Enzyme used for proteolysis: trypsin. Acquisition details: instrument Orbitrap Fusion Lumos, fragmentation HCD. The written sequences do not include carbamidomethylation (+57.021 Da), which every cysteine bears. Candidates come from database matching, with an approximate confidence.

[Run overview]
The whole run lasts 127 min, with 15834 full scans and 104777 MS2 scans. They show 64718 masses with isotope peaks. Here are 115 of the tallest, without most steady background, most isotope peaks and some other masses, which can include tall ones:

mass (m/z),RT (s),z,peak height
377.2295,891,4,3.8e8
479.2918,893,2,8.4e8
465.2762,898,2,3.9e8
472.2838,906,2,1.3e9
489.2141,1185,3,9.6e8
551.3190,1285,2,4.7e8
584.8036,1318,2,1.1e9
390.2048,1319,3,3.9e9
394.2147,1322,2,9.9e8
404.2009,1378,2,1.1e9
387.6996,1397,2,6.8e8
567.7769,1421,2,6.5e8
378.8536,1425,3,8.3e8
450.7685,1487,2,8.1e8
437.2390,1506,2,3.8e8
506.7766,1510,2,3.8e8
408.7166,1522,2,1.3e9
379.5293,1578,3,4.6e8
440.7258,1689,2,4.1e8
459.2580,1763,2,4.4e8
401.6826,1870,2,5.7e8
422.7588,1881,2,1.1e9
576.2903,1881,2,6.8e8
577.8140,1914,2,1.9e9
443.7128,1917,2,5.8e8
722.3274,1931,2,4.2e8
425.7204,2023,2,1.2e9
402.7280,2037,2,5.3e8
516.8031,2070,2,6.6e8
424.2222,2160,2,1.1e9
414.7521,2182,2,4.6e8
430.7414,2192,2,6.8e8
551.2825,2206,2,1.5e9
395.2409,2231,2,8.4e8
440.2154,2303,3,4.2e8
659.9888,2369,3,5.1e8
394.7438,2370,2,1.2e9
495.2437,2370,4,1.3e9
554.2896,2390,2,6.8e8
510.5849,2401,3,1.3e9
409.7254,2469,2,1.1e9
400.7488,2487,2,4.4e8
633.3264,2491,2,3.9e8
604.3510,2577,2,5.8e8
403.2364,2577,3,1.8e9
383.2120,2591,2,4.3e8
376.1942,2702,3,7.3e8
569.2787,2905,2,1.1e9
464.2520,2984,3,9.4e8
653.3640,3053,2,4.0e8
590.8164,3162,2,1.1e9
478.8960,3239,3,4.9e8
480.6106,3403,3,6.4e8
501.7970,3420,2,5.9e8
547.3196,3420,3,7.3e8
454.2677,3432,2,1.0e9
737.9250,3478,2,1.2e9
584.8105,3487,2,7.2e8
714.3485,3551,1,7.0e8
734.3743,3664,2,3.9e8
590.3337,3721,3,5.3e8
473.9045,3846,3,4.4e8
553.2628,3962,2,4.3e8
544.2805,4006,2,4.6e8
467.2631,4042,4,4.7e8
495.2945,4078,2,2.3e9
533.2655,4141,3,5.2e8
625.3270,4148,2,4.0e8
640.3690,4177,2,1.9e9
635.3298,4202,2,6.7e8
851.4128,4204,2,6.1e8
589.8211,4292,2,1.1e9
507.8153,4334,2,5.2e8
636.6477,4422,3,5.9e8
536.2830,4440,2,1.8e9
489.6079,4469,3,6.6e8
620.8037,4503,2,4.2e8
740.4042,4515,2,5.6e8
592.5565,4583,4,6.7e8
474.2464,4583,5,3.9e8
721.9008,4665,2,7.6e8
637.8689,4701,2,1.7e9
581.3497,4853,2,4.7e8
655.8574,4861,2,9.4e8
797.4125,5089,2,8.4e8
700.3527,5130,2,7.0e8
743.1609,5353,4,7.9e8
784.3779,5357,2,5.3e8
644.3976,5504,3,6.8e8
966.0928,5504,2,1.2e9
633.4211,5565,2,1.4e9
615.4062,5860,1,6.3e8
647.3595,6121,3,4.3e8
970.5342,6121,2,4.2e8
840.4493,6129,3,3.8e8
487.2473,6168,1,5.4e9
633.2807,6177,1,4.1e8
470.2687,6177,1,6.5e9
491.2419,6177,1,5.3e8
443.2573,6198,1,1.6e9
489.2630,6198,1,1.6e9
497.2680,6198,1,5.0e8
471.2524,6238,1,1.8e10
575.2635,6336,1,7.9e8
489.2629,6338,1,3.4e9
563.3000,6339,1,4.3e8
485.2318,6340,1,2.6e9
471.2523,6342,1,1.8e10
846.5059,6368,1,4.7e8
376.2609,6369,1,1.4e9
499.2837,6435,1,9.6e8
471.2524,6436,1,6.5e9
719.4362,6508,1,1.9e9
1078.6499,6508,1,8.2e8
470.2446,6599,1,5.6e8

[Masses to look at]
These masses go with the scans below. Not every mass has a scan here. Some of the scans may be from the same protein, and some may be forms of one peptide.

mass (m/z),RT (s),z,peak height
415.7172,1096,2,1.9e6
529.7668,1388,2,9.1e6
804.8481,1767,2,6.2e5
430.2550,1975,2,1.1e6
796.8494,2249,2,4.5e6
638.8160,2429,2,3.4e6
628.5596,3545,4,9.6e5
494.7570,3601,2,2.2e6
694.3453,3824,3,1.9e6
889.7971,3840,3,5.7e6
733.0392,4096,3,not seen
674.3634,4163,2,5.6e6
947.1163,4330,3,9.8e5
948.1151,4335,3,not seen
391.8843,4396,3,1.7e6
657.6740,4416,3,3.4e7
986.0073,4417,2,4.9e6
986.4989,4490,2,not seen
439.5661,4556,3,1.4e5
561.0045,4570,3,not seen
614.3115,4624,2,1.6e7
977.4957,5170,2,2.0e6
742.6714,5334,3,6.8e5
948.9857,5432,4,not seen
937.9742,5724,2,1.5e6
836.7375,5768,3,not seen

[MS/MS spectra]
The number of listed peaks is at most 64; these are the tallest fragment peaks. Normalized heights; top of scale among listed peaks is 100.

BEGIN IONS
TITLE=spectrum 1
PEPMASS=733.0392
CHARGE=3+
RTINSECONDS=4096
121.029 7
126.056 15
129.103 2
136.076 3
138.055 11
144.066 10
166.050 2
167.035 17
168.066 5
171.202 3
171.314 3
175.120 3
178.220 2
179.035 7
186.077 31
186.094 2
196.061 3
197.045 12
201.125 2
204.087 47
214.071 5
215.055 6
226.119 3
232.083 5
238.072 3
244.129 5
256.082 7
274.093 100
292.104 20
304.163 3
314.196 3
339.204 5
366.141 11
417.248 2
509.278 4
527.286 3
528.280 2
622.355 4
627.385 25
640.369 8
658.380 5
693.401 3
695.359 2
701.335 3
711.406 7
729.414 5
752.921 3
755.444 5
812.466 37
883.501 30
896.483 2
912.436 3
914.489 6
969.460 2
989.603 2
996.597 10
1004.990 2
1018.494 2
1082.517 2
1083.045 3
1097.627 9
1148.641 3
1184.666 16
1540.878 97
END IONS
Assignment: AATLSTLAGQPLLER plus O-linked sugar of composition HexNAc1Hex1NeuAc1 (+656.228 Da), site not determined
Estimated confidence: probable
Competing matches: none
Fragment ions:
  138.055 ox HexNAc fragment
  144.066 ox HexNAc fragment
  168.066 ox HexNAc-2H2O
  175.120 y1
  186.077 ox HexNAc-H2O
  201.125 LS internal
  204.087 ox HexNAc
  226.119 b3-H2O
  244.129 b3
  274.093 ox NeuAc-H2O
  292.104 ox NeuAc
  304.163 y2
  314.196 y5++
  339.204 b4-H2O
  366.141 ox HexHexNAc
  417.248 y3
  527.286 b6-H2O
  627.385 y5
  640.369 b7-H2O
  658.380 b7
  711.406 b8-H2O
  729.414 b8
  755.444 y6
  812.466 y7
  883.501 y8
  896.483 b10-H2O
  914.489 b10
  996.597 y9
  1097.627 y10
  1184.666 y11
  1540.878 Y0

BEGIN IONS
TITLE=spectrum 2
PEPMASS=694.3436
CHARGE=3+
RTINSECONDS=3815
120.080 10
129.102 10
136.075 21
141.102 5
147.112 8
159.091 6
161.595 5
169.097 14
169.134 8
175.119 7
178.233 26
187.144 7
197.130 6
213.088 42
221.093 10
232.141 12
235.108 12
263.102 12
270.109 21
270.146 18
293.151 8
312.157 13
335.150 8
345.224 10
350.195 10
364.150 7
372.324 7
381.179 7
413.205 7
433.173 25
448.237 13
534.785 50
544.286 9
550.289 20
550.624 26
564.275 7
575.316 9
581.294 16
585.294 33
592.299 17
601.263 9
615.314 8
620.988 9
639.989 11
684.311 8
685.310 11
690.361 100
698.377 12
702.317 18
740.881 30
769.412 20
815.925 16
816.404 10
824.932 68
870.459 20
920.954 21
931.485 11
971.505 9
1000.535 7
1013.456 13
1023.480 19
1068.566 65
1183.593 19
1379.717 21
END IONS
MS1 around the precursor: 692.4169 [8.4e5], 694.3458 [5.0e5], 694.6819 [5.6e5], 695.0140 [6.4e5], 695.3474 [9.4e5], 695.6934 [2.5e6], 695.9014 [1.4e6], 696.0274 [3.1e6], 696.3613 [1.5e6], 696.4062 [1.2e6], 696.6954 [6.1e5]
Assignment: YGPDPATPVDPTTAIHLCR
Estimated confidence: confident
Competing matches: none
Fragment ions:
  136.075 imm Y
  141.102 PA-CO internal
  169.097 PA internal
  169.134 PV-CO internal
  175.119 y1
  197.130 PV internal
  213.088 PD internal
  221.093 b2
  270.109 GPD internal
  270.146 PAT internal
  293.151 y4++
  312.157 PVD internal
  335.150 y2
  381.179 PDPA internal
  413.205 TPVD internal
  433.173 b4
  448.237 y3
  534.785 y9++
  581.294 PATPVD internal
  585.294 y4
  592.299 y10++
  601.263 b6
  639.989 y18+++
  690.361 y12++
  698.377 y5
  702.317 b7
  740.881 y13++
  769.412 y6
  815.925 y15-H2O++
  824.932 y15++
  870.459 y7
  971.505 y8
  1013.456 b10
  1068.566 y9
  1183.593 y10
  1379.717 y12

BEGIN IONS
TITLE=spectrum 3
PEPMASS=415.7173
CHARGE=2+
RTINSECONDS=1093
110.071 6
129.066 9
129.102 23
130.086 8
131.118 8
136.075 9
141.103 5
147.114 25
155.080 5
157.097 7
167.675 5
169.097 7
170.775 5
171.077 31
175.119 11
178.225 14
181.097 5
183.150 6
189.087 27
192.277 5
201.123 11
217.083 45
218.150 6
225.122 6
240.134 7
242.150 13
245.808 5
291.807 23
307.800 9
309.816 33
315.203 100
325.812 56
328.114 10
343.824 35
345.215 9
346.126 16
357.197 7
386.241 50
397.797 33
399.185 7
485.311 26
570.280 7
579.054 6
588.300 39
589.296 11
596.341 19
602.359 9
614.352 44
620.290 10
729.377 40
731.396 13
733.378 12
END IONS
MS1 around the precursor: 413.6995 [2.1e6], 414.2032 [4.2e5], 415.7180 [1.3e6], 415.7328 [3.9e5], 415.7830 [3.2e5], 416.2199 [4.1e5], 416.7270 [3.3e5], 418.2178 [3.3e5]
Assignment: TDEVAPAK
Estimated confidence: confident
Competing matches: none
Fragment ions:
  129.102 y1-H2O
  130.086 y1-NH3
  141.103 AP-CO internal
  147.114 y1
  169.097 AP internal
  189.087 a2
  201.123 y2-NH3
  217.083 b2
  218.150 y2
  240.134 APA internal
  315.203 y3
  328.114 b3-H2O
  346.126 b3
  386.241 y4
  485.311 y5
  596.341 y6-H2O
  614.352 y6
  729.377 y7

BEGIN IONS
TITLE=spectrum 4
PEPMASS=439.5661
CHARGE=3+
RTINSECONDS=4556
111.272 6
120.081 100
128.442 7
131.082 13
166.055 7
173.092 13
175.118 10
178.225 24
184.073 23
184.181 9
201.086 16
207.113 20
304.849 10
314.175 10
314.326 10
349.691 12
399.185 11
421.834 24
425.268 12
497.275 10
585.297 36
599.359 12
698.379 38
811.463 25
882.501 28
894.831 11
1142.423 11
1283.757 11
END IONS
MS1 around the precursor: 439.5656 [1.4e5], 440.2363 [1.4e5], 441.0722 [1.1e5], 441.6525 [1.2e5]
Assignment: FSAEALLCHLR
Estimated confidence: confident
Competing matches: none
Fragment ions:
  120.081 imm F
  173.092 AE-CO internal
  175.118 y1
  201.086 AE internal
  207.113 a2
  314.175 EAL internal
  349.691 y5++
  425.268 y3
  497.275 y8-H2O++
  585.297 y4
  698.379 y5
  811.463 y6
  882.501 y7

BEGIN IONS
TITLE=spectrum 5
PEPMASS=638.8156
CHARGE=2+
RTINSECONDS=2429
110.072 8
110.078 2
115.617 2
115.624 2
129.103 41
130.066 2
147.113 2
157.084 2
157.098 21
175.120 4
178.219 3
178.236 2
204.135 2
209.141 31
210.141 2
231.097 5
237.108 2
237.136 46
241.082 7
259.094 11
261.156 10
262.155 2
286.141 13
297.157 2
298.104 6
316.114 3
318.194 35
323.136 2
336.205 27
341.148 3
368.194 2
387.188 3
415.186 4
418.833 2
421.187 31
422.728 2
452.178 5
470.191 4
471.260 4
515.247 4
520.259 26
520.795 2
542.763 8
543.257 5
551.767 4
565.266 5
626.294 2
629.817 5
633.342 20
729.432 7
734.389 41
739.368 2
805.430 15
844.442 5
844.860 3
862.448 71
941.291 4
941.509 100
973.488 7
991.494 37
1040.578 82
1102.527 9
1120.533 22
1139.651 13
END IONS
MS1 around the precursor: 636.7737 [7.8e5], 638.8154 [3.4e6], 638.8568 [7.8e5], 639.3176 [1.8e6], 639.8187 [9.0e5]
Assignment: GVEEGATLVCGGK
Estimated confidence: confident
Competing matches: none
Fragment ions:
  129.103 a2
  147.113 y1
  157.098 b2
  204.135 y2
  231.097 EE-CO internal
  241.082 EE-H2O internal
  259.094 EE internal
  261.156 y3
  286.141 b3
  298.104 EEG-H2O internal
  316.114 EEG internal
  387.188 a4
  415.186 b4
  421.187 y4
  422.728 y9-H2O++
  520.259 y5
  551.767 y11-H2O++
  629.817 precursor-H2O++
  633.342 y6
  734.389 y7
  739.368 b8-H2O
  805.430 y8
  844.442 y9-H2O
  862.448 y9
  973.488 y10-H2O
  991.494 y10
  1102.527 y11-H2O
  1120.533 y11

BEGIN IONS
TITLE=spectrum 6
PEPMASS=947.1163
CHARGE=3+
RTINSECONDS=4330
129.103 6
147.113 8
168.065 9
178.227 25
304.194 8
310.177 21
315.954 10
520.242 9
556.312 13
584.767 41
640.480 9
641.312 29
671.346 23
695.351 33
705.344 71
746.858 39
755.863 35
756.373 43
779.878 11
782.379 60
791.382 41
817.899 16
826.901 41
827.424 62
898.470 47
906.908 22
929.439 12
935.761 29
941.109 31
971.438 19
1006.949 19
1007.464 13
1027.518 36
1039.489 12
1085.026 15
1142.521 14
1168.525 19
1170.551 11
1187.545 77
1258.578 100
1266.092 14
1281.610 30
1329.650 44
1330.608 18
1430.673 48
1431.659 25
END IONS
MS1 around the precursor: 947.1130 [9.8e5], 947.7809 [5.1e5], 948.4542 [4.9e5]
Assignment: KDSNHLSQEELQTAACEAGVDFVYK
Estimated confidence: confident
Competing matches: none
Fragment ions:
  129.103 y1-H2O
  147.113 y1
  310.177 y2
  520.242 b9++
  556.312 y4
  584.767 b10++
  641.312 b11++
  671.346 y5
  695.351 b6
  705.344 b12++
  746.858 b13-H2O++
  755.863 b13++
  779.878 y14++
  782.379 b7
  791.382 b14++
  817.899 b15-H2O++
  826.901 b15++
  827.424 y7
  898.470 y8
  906.908 b16++
  941.109 precursor-H2O+++
  971.438 b17++
  1006.949 b18++
  1027.518 y9
  1039.489 b9
  1142.521 b21++
  1168.525 b10
  1187.545 y10
  1258.578 y11
  1281.610 b11
  1430.673 y13

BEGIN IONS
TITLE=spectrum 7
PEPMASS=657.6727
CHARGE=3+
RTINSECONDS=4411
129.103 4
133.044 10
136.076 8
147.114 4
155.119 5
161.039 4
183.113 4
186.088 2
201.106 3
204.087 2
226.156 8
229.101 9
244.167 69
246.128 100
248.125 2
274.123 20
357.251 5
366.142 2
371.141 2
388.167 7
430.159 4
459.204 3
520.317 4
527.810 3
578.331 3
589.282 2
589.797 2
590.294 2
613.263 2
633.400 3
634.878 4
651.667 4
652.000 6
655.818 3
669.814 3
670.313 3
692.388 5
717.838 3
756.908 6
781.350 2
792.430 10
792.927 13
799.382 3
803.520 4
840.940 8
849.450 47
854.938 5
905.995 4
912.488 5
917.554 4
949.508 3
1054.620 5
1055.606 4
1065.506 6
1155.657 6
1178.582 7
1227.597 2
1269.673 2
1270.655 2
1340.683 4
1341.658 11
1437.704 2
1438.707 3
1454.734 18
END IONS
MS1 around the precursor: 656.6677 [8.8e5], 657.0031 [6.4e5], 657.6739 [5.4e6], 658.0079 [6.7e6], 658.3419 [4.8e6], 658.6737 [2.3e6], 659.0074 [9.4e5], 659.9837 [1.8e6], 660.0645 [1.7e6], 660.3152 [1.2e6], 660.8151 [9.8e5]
Assignment: CINAEDITHNGIIYIPK
Estimated confidence: confident
Competing matches: none
Fragment ions:
  129.103 y1-H2O
  133.044 a1
  136.076 imm Y
  147.114 y1
  186.088 NA internal
  226.156 y2-H2O
  244.167 y2
  246.128 a2
  274.123 b2
  357.251 y3
  371.141 b3-NH3
  388.167 b3
  430.159 NAED internal
  459.204 b4
  520.317 y4
  527.810 y9++
  578.331 y10++
  633.400 y5
  634.878 y11++
  651.667 precursor-H2O+++
  652.000 precursor-NH3+++
  669.814 b12++
  670.313 b12++ M+1
  692.388 y12++
  717.838 b13-NH3++
  756.908 y13++
  792.430 y14++
  792.927 y14++ M+1
  840.940 y15-NH3++
  849.450 y15++
  905.995 y16++
  917.554 y8
  1155.657 y10

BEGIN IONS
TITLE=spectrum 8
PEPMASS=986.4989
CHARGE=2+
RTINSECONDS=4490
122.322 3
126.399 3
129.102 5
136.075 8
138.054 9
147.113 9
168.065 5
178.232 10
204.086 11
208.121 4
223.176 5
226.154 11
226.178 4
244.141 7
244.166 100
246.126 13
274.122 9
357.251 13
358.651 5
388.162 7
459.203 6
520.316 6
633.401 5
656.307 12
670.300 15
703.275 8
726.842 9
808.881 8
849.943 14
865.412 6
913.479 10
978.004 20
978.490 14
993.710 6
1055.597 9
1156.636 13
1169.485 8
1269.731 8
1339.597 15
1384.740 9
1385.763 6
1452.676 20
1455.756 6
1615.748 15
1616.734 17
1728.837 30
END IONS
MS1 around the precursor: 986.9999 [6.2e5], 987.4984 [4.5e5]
Relative to scan 7, this peptide measures about 0.99 Da heavier. Recurring here: that scan's b2, b3, b4, y1, y2, y3, y4 and y5. Shifted by that mass, divided by the ion's charge: scan 7's b12++ to 670.300, y10 to 1156.636, y15++ to 849.943.
Assignment: CINAEDITHN(deam)GIIYIPK
Estimated confidence: probable
Competing matches: none
Fragment ions:
  129.102 y1-H2O
  136.075 imm Y
  147.113 y1
  226.154 y2-H2O
  244.166 y2
  246.126 a2
  274.122 b2
  357.251 y3
  388.162 b3
  459.203 b4
  520.316 y4
  633.401 y5
  670.300 b12++
  703.275 b6
  726.842 b13++
  849.943 y15++
  1055.597 y9
  1156.636 y10
  1169.485 b10
  1269.731 y11
  1339.597 b12
  1384.740 y12
  1452.676 b13
  1615.748 b14
  1728.837 b15

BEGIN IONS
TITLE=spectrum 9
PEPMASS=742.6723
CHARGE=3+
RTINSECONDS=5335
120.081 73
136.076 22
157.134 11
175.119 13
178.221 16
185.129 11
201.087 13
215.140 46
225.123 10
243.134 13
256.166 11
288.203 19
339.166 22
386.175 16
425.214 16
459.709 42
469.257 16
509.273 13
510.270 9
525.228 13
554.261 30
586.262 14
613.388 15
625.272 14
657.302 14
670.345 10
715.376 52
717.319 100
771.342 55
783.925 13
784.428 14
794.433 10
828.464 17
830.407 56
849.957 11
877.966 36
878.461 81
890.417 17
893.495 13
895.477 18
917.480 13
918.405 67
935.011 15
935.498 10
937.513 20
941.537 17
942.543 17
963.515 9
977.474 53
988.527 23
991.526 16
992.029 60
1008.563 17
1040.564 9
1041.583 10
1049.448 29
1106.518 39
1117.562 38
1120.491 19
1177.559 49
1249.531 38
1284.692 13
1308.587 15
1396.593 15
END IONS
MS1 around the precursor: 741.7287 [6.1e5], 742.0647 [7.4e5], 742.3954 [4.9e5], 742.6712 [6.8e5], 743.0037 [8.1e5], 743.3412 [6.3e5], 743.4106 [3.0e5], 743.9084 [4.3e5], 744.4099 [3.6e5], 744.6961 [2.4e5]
Assignment: RDADQANFMAEFLYEYSR
Estimated confidence: confident
Competing matches: none
Fragment ions:
  120.081 imm F
  136.076 imm Y
  175.119 y1
  201.087 AE internal
  386.175 b7++
  425.214 y3
  459.709 b8++
  525.228 b9++
  554.261 y4
  586.262 b5
  625.272 b11++
  657.302 b6
  717.319 y5
  771.342 b7
  830.407 y6
  890.417 a8
  918.405 b8
  977.474 y7
  1049.448 b9
  1106.518 y8
  1120.491 b10
  1177.559 y9
  1249.531 b11
  1308.587 y10
  1396.593 b12

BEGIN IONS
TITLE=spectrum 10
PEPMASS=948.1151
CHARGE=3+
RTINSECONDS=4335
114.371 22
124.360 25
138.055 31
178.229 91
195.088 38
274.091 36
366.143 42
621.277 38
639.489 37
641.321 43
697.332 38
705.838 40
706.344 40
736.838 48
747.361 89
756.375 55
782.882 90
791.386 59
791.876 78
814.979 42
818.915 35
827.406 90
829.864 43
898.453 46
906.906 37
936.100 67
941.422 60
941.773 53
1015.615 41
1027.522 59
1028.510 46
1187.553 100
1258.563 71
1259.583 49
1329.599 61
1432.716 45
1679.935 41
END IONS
Assignment: KDSNHLSQEELQTAACEAGVDFVYK via the M+3 peak
Estimated confidence: possible
Competing matches: none
Fragment ions:
  621.277 y11-NH3++
  747.361 b13-NH3++
  791.386 b14++
  827.406 y15-H2O++
  898.453 y8
  906.906 b16++
  941.422 precursor-NH3+++
  1027.522 y9
  1187.553 y10
  1258.563 y11
  1329.599 y12

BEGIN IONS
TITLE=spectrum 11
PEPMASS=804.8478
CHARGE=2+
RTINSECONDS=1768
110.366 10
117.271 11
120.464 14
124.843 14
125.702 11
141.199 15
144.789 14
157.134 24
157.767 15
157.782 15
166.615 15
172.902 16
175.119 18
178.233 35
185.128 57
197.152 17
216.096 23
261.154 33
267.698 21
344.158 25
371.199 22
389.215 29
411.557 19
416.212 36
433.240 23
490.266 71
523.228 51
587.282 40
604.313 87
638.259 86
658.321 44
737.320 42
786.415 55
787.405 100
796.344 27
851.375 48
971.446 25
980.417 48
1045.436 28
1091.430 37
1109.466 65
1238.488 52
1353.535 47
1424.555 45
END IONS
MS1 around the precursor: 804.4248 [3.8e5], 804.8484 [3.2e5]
Assignment: LAADEEENVDSNM(ox)R
Estimated confidence: confident
Competing matches: none
Fragment ions:
  157.134 a2
  175.119 y1
  185.128 b2
  371.199 b4
  523.228 y4
  638.259 y5
  737.320 y6
  796.344 precursor-NH3++
  851.375 y7
  971.446 b9
  980.417 y8
  1091.430 y9-H2O
  1109.466 y9
  1238.488 y10
  1353.535 y11
  1424.555 y12

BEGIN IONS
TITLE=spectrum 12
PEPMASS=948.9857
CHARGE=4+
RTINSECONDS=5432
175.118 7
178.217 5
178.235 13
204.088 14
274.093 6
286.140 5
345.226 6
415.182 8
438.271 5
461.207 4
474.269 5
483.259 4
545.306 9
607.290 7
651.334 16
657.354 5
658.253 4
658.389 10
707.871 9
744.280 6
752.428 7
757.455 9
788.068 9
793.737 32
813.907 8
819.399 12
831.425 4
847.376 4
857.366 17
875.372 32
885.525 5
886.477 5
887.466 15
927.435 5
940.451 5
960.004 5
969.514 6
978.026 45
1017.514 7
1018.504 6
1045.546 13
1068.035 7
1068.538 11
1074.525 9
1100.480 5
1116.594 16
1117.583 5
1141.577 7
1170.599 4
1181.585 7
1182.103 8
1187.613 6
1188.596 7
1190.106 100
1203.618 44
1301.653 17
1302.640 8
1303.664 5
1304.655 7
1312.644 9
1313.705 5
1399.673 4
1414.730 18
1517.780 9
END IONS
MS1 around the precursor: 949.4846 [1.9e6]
Assignment: DGIEPGHIPGTINIPFTDFLTEDGLEKSPEEIRR
Estimated confidence: probable
Competing matches: none
Fragment ions:
  175.118 y1
  286.140 b3
  415.182 b4
  438.271 INIP internal
  461.207 PFTD internal
  483.259 PGTIN internal
  651.334 b13++
  657.354 y11++
  707.871 b14++
  793.737 y20+++
  819.399 b8
  831.425 y21+++
  886.477 y7
  960.004 y16++
  1017.514 y17++
  1068.035 b20++
  1068.538 b20++ M+1
  1074.525 b11
  1141.577 y19++
  1181.585 y20-NH3++
  1187.613 b12
  1190.106 y20++
  1301.653 b13
  1303.664 y22++
  1313.705 y11
  1414.730 b14

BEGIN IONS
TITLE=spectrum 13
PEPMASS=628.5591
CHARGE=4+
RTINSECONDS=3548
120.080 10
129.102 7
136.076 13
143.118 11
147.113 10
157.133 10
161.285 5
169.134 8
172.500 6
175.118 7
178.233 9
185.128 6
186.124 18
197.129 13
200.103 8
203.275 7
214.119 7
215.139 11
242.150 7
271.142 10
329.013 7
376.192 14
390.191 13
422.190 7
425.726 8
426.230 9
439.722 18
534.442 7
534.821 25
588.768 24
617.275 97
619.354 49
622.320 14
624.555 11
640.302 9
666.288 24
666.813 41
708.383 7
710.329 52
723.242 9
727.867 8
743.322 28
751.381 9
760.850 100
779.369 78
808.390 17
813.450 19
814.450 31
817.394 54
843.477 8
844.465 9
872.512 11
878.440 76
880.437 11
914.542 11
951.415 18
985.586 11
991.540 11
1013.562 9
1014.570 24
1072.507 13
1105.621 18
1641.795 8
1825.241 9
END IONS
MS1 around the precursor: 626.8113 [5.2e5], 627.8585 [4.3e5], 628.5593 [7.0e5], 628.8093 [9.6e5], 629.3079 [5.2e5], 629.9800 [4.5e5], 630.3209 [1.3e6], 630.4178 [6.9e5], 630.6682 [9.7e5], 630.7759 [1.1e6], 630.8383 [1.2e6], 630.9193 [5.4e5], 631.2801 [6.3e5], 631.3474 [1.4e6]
Assignment: STHGPADLVLTSVGPQHAGTYSCR
Estimated confidence: probable
Competing matches: none
Fragment ions:
  136.076 imm Y
  175.118 y1
  197.129 LT-H2O internal
  215.139 LT internal
  390.191 b8++
  439.722 b9++
  588.768 y10++
  617.275 y11++
  666.288 b7
  666.813 y12++
  710.329 y13++
  743.322 y6
  751.381 a8
  760.850 y14++
  779.369 b8
  808.390 y15-H2O++
  817.394 y15++
  878.440 b9
  951.415 y8
  991.540 b10

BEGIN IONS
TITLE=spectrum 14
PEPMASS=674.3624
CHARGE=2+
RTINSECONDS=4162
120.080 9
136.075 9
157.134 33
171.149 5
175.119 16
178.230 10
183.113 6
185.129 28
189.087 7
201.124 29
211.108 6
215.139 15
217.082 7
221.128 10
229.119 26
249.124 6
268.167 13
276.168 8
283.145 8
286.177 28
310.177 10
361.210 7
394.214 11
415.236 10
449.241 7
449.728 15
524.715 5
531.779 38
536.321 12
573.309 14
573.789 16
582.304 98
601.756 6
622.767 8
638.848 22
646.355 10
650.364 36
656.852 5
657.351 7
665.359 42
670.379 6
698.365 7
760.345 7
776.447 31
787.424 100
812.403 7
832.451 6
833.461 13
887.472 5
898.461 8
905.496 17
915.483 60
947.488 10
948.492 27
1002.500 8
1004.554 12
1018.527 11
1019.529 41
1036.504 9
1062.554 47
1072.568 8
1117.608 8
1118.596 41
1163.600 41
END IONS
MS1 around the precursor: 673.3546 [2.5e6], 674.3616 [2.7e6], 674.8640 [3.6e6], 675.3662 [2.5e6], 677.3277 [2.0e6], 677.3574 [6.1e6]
Assignment: ALTFQHNFLTR
Estimated confidence: confident
Competing matches: none
Fragment ions:
  120.080 imm F
  157.134 a2
  175.119 y1
  185.129 b2
  215.139 LT internal
  221.128 TF-CO internal
  249.124 TF internal
  268.167 b3-H2O
  276.168 y2
  286.177 b3
  394.214 y6++
  415.236 b4-H2O
  449.241 y7-H2O++
  449.728 y7-NH3++
  531.779 y8++
  536.321 y4
  573.789 y9-NH3++
  582.304 y9++
  638.848 y10++
  650.364 y5
  665.359 precursor-H2O++
  698.365 b6
  787.424 y6
  812.403 b7
  898.461 y7-NH3
  915.483 y7
  1062.554 y8
  1072.568 b9
  1163.600 y9

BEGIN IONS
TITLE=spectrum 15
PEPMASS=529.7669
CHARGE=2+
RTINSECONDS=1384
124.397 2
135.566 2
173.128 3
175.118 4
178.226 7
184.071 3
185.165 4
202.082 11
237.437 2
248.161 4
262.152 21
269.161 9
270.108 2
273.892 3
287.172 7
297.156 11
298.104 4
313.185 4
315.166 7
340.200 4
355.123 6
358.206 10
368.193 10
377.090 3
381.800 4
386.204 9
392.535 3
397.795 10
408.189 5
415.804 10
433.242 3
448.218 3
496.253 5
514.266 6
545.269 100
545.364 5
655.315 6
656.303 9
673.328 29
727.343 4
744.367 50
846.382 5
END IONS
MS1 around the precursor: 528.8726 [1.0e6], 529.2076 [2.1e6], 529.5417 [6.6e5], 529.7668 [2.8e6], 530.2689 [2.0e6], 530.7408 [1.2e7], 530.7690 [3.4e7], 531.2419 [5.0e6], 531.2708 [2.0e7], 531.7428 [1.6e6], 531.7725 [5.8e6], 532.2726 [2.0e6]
Assignment: GGSLAQPADSR
Estimated confidence: confident
Competing matches: none
Fragment ions:
  175.118 y1
  184.071 b3-H2O
  202.082 b3
  262.152 y2
  287.172 a4
  297.156 b4-H2O
  315.166 b4
  358.206 a5
  368.193 b5-H2O
  386.204 b5
  448.218 y4
  496.253 b6-H2O
  514.266 b6
  545.269 y5
  655.315 y6-H2O
  656.303 y6-NH3
  673.328 y6
  727.343 y7-NH3
  744.367 y7

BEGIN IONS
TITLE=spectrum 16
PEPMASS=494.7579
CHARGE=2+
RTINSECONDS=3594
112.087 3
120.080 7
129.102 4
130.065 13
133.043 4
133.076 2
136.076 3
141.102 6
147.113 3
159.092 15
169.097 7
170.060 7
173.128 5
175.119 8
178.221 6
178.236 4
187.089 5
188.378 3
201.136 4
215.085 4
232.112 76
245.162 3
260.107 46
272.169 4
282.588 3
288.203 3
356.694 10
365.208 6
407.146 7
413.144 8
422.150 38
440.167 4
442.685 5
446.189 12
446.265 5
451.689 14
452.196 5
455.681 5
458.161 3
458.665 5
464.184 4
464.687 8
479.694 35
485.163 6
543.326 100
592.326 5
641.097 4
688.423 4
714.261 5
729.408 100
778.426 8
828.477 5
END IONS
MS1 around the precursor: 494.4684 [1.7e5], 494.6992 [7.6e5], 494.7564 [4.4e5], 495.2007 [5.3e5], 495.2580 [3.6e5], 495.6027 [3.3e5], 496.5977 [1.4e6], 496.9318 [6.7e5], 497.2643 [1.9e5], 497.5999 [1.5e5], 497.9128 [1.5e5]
Assignment: CVWPSALR
Estimated confidence: confident
Competing matches: none
Fragment ions:
  112.087 imm R-NH3
  133.043 a1
  159.092 imm W
  175.119 y1
  232.112 a2
  260.107 b2
  272.169 y5++
  288.203 y2
  356.694 y6-NH3++
  365.208 y6++
  446.189 b3
  446.265 y4
  543.326 y5
  729.408 y6
  828.477 y7

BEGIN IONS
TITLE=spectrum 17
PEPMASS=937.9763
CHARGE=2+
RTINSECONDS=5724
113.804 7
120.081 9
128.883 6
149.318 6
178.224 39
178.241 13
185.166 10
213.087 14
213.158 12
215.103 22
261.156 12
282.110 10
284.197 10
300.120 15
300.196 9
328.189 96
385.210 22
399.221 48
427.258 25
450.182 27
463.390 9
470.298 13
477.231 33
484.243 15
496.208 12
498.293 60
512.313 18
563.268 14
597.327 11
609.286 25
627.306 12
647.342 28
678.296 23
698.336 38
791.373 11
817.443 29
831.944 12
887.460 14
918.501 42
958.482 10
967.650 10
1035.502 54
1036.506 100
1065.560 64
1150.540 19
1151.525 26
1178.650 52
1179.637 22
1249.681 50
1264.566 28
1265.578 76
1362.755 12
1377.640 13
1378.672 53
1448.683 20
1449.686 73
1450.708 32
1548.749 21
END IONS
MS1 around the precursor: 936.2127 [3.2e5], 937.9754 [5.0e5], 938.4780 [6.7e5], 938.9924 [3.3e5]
Assignment: VDIVAINDPFIDLHYM
Estimated confidence: confident
Competing matches: none
Fragment ions:
  120.081 imm F
  215.103 b2
  284.197 IVA internal
  300.196 a3
  328.189 b3
  427.258 b4
  450.182 y3
  470.298 a5
  498.293 b5
  563.268 y4
  678.296 y5
  791.373 y6
  1035.502 y8
  1150.540 y9
  1179.637 b11-H2O
  1264.566 y10
  1377.640 y11
  1448.683 y12

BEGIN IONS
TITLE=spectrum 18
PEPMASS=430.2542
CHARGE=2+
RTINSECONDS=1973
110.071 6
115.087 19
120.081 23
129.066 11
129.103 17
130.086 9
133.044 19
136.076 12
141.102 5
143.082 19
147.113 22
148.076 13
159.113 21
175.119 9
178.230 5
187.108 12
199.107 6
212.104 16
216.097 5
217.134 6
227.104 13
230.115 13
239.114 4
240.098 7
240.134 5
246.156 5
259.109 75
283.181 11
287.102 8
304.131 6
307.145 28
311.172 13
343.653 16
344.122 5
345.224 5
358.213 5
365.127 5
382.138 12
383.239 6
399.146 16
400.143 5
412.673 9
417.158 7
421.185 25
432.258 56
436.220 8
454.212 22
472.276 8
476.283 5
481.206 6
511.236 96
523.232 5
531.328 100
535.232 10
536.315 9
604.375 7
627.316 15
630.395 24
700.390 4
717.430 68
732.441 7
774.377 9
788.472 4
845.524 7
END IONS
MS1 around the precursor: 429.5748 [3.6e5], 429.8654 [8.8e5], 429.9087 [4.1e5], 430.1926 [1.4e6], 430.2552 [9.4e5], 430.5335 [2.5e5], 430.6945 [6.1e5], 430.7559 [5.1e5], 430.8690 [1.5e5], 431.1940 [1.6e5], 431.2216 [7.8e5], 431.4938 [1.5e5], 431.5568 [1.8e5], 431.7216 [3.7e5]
Assignment: AASVVSVAR
Estimated confidence: confident
Competing matches: none
Fragment ions:
  115.087 a2
  143.082 b2
  175.119 y1
  212.104 b3-H2O
  230.115 b3
  246.156 y2
  311.172 b4-H2O
  345.224 y3
  432.258 y4
  531.328 y5
  630.395 y6
  717.430 y7
  788.472 y8

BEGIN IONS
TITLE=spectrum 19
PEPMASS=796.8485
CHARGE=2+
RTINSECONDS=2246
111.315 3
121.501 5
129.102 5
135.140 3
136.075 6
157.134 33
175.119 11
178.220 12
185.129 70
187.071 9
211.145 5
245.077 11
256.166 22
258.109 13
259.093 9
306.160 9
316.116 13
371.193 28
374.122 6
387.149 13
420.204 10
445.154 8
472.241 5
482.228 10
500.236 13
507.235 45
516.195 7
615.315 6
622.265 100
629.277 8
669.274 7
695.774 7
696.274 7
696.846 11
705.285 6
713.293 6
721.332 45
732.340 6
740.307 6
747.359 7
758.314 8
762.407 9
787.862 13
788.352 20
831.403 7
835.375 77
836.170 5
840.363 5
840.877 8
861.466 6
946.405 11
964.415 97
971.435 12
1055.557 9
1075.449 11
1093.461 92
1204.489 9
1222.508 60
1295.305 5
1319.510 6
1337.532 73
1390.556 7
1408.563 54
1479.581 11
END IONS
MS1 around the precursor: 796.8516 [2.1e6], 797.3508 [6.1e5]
Compared with scan 11, this peptide measures about 16.00 Da lighter. Recurring here: that scan's b2, b4, b9 and y1. Moved by the same mass: scan 11's y4 to 507.235, y5 to 622.265, y6 to 721.332, y7 to 835.375, y8 to 964.415.
Assignment: LAADEEENVDSNMR
Estimated confidence: confident
Competing matches: none
Fragment ions:
  157.134 a2
  175.119 y1
  185.129 b2
  187.071 AD internal
  245.077 DE internal
  256.166 b3
  258.109 AAD internal
  259.093 EE internal
  306.160 y2
  316.116 ADE internal
  371.193 b4
  374.122 DEE internal
  387.149 AADE internal
  420.204 y3
  472.241 a5
  482.228 b5-H2O
  500.236 b5
  507.235 y4
  622.265 y5
  629.277 b6
  669.274 y11++
  696.274 y12-NH3++
  721.332 y6
  740.307 y13++
  835.375 y7
  946.405 y8-H2O
  964.415 y8
  971.435 b9
  1075.449 y9-H2O
  1093.461 y9
  1204.489 y10-H2O
  1222.508 y10
  1319.510 y11-H2O
  1337.532 y11
  1390.556 y12-H2O
  1408.563 y12

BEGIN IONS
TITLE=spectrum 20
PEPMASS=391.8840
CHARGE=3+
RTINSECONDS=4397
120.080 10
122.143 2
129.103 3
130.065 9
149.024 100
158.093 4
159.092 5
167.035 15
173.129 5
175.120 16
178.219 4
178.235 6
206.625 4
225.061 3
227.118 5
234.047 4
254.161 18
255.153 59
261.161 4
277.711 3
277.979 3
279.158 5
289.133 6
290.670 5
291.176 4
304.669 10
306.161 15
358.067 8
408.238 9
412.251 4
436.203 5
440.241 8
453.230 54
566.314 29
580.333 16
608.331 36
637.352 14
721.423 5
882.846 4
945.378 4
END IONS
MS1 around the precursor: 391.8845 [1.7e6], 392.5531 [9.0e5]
Assignment: PRWPAIFMR
Estimated confidence: confident
Competing matches: none
Fragment ions:
  120.080 imm F
  158.093 y1-NH3
  159.092 imm W
  175.120 y1
  227.118 y3++
  254.161 b2
  261.161 IF internal
  289.133 y2-NH3
  304.669 b5++
  306.161 y2
  412.251 a3
  436.203 y3-NH3
  440.241 b3
  453.230 y3
  566.314 y4
  608.331 b5
  637.352 y5
  721.423 b6

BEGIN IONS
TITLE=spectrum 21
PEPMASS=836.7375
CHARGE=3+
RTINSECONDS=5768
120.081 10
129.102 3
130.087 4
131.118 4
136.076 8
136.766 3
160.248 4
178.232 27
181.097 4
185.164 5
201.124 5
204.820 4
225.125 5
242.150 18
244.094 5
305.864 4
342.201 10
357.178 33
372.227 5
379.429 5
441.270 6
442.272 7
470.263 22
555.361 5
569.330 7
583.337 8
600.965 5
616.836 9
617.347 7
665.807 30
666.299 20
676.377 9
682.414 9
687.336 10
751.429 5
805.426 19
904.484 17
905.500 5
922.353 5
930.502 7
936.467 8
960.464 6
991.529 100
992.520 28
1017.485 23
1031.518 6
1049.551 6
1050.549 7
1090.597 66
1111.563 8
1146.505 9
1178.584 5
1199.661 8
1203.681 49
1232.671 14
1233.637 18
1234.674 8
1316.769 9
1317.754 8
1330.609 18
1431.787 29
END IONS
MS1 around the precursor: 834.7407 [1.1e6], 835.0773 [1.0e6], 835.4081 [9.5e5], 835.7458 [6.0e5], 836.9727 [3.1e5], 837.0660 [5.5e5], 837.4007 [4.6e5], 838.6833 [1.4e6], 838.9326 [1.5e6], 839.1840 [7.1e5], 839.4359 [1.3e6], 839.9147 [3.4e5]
Assignment: LVFWQFDLEPSEGCLYDYVK
Estimated confidence: probable
Competing matches: none
Fragment ions:
  120.081 imm F
  129.102 y1-H2O
  130.087 y1-NH3
  136.076 imm Y
  185.164 a2
  665.807 y11++
  687.336 y5
  936.467 b7
  960.464 y7
  1017.485 y8
  1031.518 b8-H2O
  1049.551 b8
  1050.549 b8 M+1
  1146.505 y9
  1178.584 b9
  1330.609 y11

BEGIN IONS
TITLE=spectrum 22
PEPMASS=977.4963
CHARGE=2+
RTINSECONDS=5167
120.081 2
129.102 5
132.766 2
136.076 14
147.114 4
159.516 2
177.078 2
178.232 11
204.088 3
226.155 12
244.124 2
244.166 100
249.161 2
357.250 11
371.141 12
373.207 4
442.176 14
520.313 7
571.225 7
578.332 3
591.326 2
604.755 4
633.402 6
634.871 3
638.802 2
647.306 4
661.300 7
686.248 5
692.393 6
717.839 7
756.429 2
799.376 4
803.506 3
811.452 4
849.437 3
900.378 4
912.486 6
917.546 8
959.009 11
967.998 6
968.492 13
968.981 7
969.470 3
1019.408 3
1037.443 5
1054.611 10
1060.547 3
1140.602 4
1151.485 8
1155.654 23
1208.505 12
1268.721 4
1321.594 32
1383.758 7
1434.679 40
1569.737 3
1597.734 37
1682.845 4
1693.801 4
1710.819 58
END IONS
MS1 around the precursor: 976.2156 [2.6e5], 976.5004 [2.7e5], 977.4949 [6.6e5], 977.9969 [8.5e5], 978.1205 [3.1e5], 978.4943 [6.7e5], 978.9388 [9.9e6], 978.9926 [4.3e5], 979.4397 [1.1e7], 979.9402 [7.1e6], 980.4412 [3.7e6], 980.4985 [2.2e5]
Against scan 7, this peptide measures about 17.02 Da lighter. The peaks in common include that scan's y3, y4, y5, y8, y10, y10++, y11++ and y12++. Shifted by that mass, divided by the ion's charge: scan 7's b3 to 371.141, b4 to 442.176, b12++ to 661.300.
Assignment: CIN(-nh3)AEDITHNGIIYIPK
Estimated confidence: likely
Competing matches: none
Fragment ions:
  129.102 y1-H2O
  136.076 imm Y
  147.114 y1
  226.155 y2-H2O
  244.166 y2
  357.250 y3
  371.141 b3
  442.176 b4
  520.313 y4
  571.225 b5
  578.332 y10++
  604.755 b11++
  633.402 y5
  634.871 y11++
  661.300 b12++
  686.248 b6
  692.393 y12++
  717.839 b13++
  799.376 b14++
  803.506 y7
  900.378 b8
  917.546 y8
  968.492 precursor-H2O++
  968.981 precursor-NH3++
  1019.408 b9-H2O
  1037.443 b9
  1054.611 y9
  1151.485 b10
  1155.654 y10
  1208.505 b11
  1268.721 y11
  1321.594 b12
  1383.758 y12
  1434.679 b13
  1569.737 a14
  1597.734 b14
  1693.801 b15-NH3
  1710.819 b15

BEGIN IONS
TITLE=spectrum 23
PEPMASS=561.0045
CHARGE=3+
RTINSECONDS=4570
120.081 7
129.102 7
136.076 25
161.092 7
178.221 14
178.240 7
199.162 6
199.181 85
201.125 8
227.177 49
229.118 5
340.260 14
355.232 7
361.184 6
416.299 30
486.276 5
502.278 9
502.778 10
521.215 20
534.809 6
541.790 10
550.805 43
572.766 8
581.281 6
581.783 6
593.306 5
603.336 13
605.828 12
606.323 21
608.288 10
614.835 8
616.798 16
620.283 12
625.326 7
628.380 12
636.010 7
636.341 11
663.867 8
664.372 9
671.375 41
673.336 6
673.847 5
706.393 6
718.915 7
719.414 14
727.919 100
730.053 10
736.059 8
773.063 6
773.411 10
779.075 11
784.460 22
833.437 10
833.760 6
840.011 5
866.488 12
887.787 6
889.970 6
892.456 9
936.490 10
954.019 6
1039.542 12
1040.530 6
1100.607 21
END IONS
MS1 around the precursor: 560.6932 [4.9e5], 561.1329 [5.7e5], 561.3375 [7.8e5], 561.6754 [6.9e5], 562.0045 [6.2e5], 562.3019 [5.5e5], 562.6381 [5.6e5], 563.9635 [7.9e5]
Assignment: LLLIQPHHTPDLRK
Estimated confidence: confident
Competing matches: none
Fragment ions:
  129.102 y1-H2O
  199.181 a2
  201.125 DL-CO internal
  227.177 b2
  229.118 DL internal
  340.260 b3
  416.299 y3
  502.278 y8++
  502.778 y8++ M+1
  550.805 y9++
  605.828 y10-H2O++
  606.323 y10-NH3++
  614.835 y10++
  628.380 y5
  671.375 y11++
  718.915 y12-H2O++
  727.919 y12++
  784.460 y13++
  866.488 y7
  1100.607 y9

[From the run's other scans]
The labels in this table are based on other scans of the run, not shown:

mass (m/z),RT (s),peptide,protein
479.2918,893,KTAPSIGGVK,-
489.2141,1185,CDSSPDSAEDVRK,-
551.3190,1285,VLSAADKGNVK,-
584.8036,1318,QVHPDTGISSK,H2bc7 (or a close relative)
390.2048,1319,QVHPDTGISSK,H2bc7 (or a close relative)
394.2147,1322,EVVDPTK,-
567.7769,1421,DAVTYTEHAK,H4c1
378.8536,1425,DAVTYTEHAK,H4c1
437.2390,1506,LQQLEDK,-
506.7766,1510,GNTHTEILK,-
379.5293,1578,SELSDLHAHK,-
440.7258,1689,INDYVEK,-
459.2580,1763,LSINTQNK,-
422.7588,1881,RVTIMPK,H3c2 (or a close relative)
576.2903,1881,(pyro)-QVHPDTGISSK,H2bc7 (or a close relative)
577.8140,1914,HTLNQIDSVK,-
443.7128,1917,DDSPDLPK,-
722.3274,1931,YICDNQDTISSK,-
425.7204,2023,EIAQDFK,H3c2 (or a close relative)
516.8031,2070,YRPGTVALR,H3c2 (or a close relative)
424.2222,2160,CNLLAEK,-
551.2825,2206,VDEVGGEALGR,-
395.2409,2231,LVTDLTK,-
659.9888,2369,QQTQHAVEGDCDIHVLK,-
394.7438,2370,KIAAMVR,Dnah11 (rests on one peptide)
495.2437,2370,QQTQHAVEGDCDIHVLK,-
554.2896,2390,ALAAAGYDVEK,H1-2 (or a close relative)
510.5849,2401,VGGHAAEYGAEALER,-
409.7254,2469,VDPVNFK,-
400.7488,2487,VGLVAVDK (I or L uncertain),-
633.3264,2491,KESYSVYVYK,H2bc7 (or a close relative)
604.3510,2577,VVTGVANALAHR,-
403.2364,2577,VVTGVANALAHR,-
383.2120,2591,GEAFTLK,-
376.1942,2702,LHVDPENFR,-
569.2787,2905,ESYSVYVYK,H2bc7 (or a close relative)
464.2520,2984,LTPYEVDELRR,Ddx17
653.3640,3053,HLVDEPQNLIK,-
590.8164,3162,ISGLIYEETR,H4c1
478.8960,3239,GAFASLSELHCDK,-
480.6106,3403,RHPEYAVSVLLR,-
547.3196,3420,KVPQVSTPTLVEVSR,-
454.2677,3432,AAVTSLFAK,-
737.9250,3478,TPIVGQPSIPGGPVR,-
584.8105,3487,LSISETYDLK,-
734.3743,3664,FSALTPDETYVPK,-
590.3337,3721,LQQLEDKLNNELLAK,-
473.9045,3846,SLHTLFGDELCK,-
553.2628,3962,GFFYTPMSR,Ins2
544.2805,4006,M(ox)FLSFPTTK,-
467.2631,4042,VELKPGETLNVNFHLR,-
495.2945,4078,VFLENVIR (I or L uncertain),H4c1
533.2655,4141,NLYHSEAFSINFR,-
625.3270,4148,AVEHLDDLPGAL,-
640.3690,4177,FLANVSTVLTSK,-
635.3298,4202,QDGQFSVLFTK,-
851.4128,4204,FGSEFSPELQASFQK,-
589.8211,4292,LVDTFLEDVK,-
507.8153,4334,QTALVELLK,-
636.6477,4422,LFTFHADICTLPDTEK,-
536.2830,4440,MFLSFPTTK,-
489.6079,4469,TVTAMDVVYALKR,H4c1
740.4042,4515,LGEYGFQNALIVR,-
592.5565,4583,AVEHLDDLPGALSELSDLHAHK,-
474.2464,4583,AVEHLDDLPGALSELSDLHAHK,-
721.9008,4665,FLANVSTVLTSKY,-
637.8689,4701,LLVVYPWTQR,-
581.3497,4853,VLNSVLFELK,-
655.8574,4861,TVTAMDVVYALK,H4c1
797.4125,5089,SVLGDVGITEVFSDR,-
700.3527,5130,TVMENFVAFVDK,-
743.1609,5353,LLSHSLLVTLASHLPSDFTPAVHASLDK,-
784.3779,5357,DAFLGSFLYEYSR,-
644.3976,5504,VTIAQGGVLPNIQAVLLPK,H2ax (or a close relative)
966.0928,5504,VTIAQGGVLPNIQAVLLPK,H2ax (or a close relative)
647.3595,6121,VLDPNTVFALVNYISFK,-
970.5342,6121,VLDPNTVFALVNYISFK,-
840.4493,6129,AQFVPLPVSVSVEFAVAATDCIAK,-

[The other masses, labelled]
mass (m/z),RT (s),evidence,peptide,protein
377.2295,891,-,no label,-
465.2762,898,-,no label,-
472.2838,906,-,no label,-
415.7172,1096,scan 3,TDEVAPAK,-
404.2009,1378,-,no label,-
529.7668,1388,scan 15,GGSLAQPADSR,-
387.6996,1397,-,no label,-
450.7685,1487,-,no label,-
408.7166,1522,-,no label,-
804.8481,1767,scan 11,LAADEEENVDSNM(ox)R,-
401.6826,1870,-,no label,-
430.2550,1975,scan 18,AASVVSVAR,-
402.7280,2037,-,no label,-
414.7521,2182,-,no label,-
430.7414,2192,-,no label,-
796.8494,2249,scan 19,LAADEEENVDSNMR,-
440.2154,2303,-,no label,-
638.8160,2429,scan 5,GVEEGATLVCGGK,-
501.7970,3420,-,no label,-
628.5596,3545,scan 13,STHGPADLVLTSVGPQHAGTYSCR,-
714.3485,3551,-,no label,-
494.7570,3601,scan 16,CVWPSALR,-
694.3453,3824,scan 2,YGPDPATPVDPTTAIHLCR,-
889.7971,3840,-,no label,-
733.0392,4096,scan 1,"AATLSTLAGQPLLER and O-linked sugar of composition HexNAc1Hex1NeuAc1 (+656.228 Da), position not fixed by the fragments",-
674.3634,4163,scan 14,ALTFQHNFLTR,-
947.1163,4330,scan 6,KDSNHLSQEELQTAACEAGVDFVYK,-
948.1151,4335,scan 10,KDSNHLSQEELQTAACEAGVDFVYK via the M+3 peak (uncertain),-
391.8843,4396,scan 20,PRWPAIFMR,-
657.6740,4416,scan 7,CINAEDITHNGIIYIPK,-
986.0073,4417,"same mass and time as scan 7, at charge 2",CINAEDITHNGIIYIPK,-
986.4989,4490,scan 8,CINAEDITHN(deam)GIIYIPK,-
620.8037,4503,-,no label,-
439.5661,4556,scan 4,FSAEALLCHLR,-
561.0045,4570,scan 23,LLLIQPHHTPDLRK,-
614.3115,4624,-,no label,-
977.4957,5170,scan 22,CIN(-nh3)AEDITHNGIIYIPK (uncertain),-
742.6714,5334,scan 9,RDADQANFMAEFLYEYSR,-
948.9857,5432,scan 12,DGIEPGHIPGTINIPFTDFLTEDGLEKSPEEIRR,-
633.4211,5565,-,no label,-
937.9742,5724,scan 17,VDIVAINDPFIDLHYM,-
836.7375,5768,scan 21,LVFWQFDLEPSEGCLYDYVK,-
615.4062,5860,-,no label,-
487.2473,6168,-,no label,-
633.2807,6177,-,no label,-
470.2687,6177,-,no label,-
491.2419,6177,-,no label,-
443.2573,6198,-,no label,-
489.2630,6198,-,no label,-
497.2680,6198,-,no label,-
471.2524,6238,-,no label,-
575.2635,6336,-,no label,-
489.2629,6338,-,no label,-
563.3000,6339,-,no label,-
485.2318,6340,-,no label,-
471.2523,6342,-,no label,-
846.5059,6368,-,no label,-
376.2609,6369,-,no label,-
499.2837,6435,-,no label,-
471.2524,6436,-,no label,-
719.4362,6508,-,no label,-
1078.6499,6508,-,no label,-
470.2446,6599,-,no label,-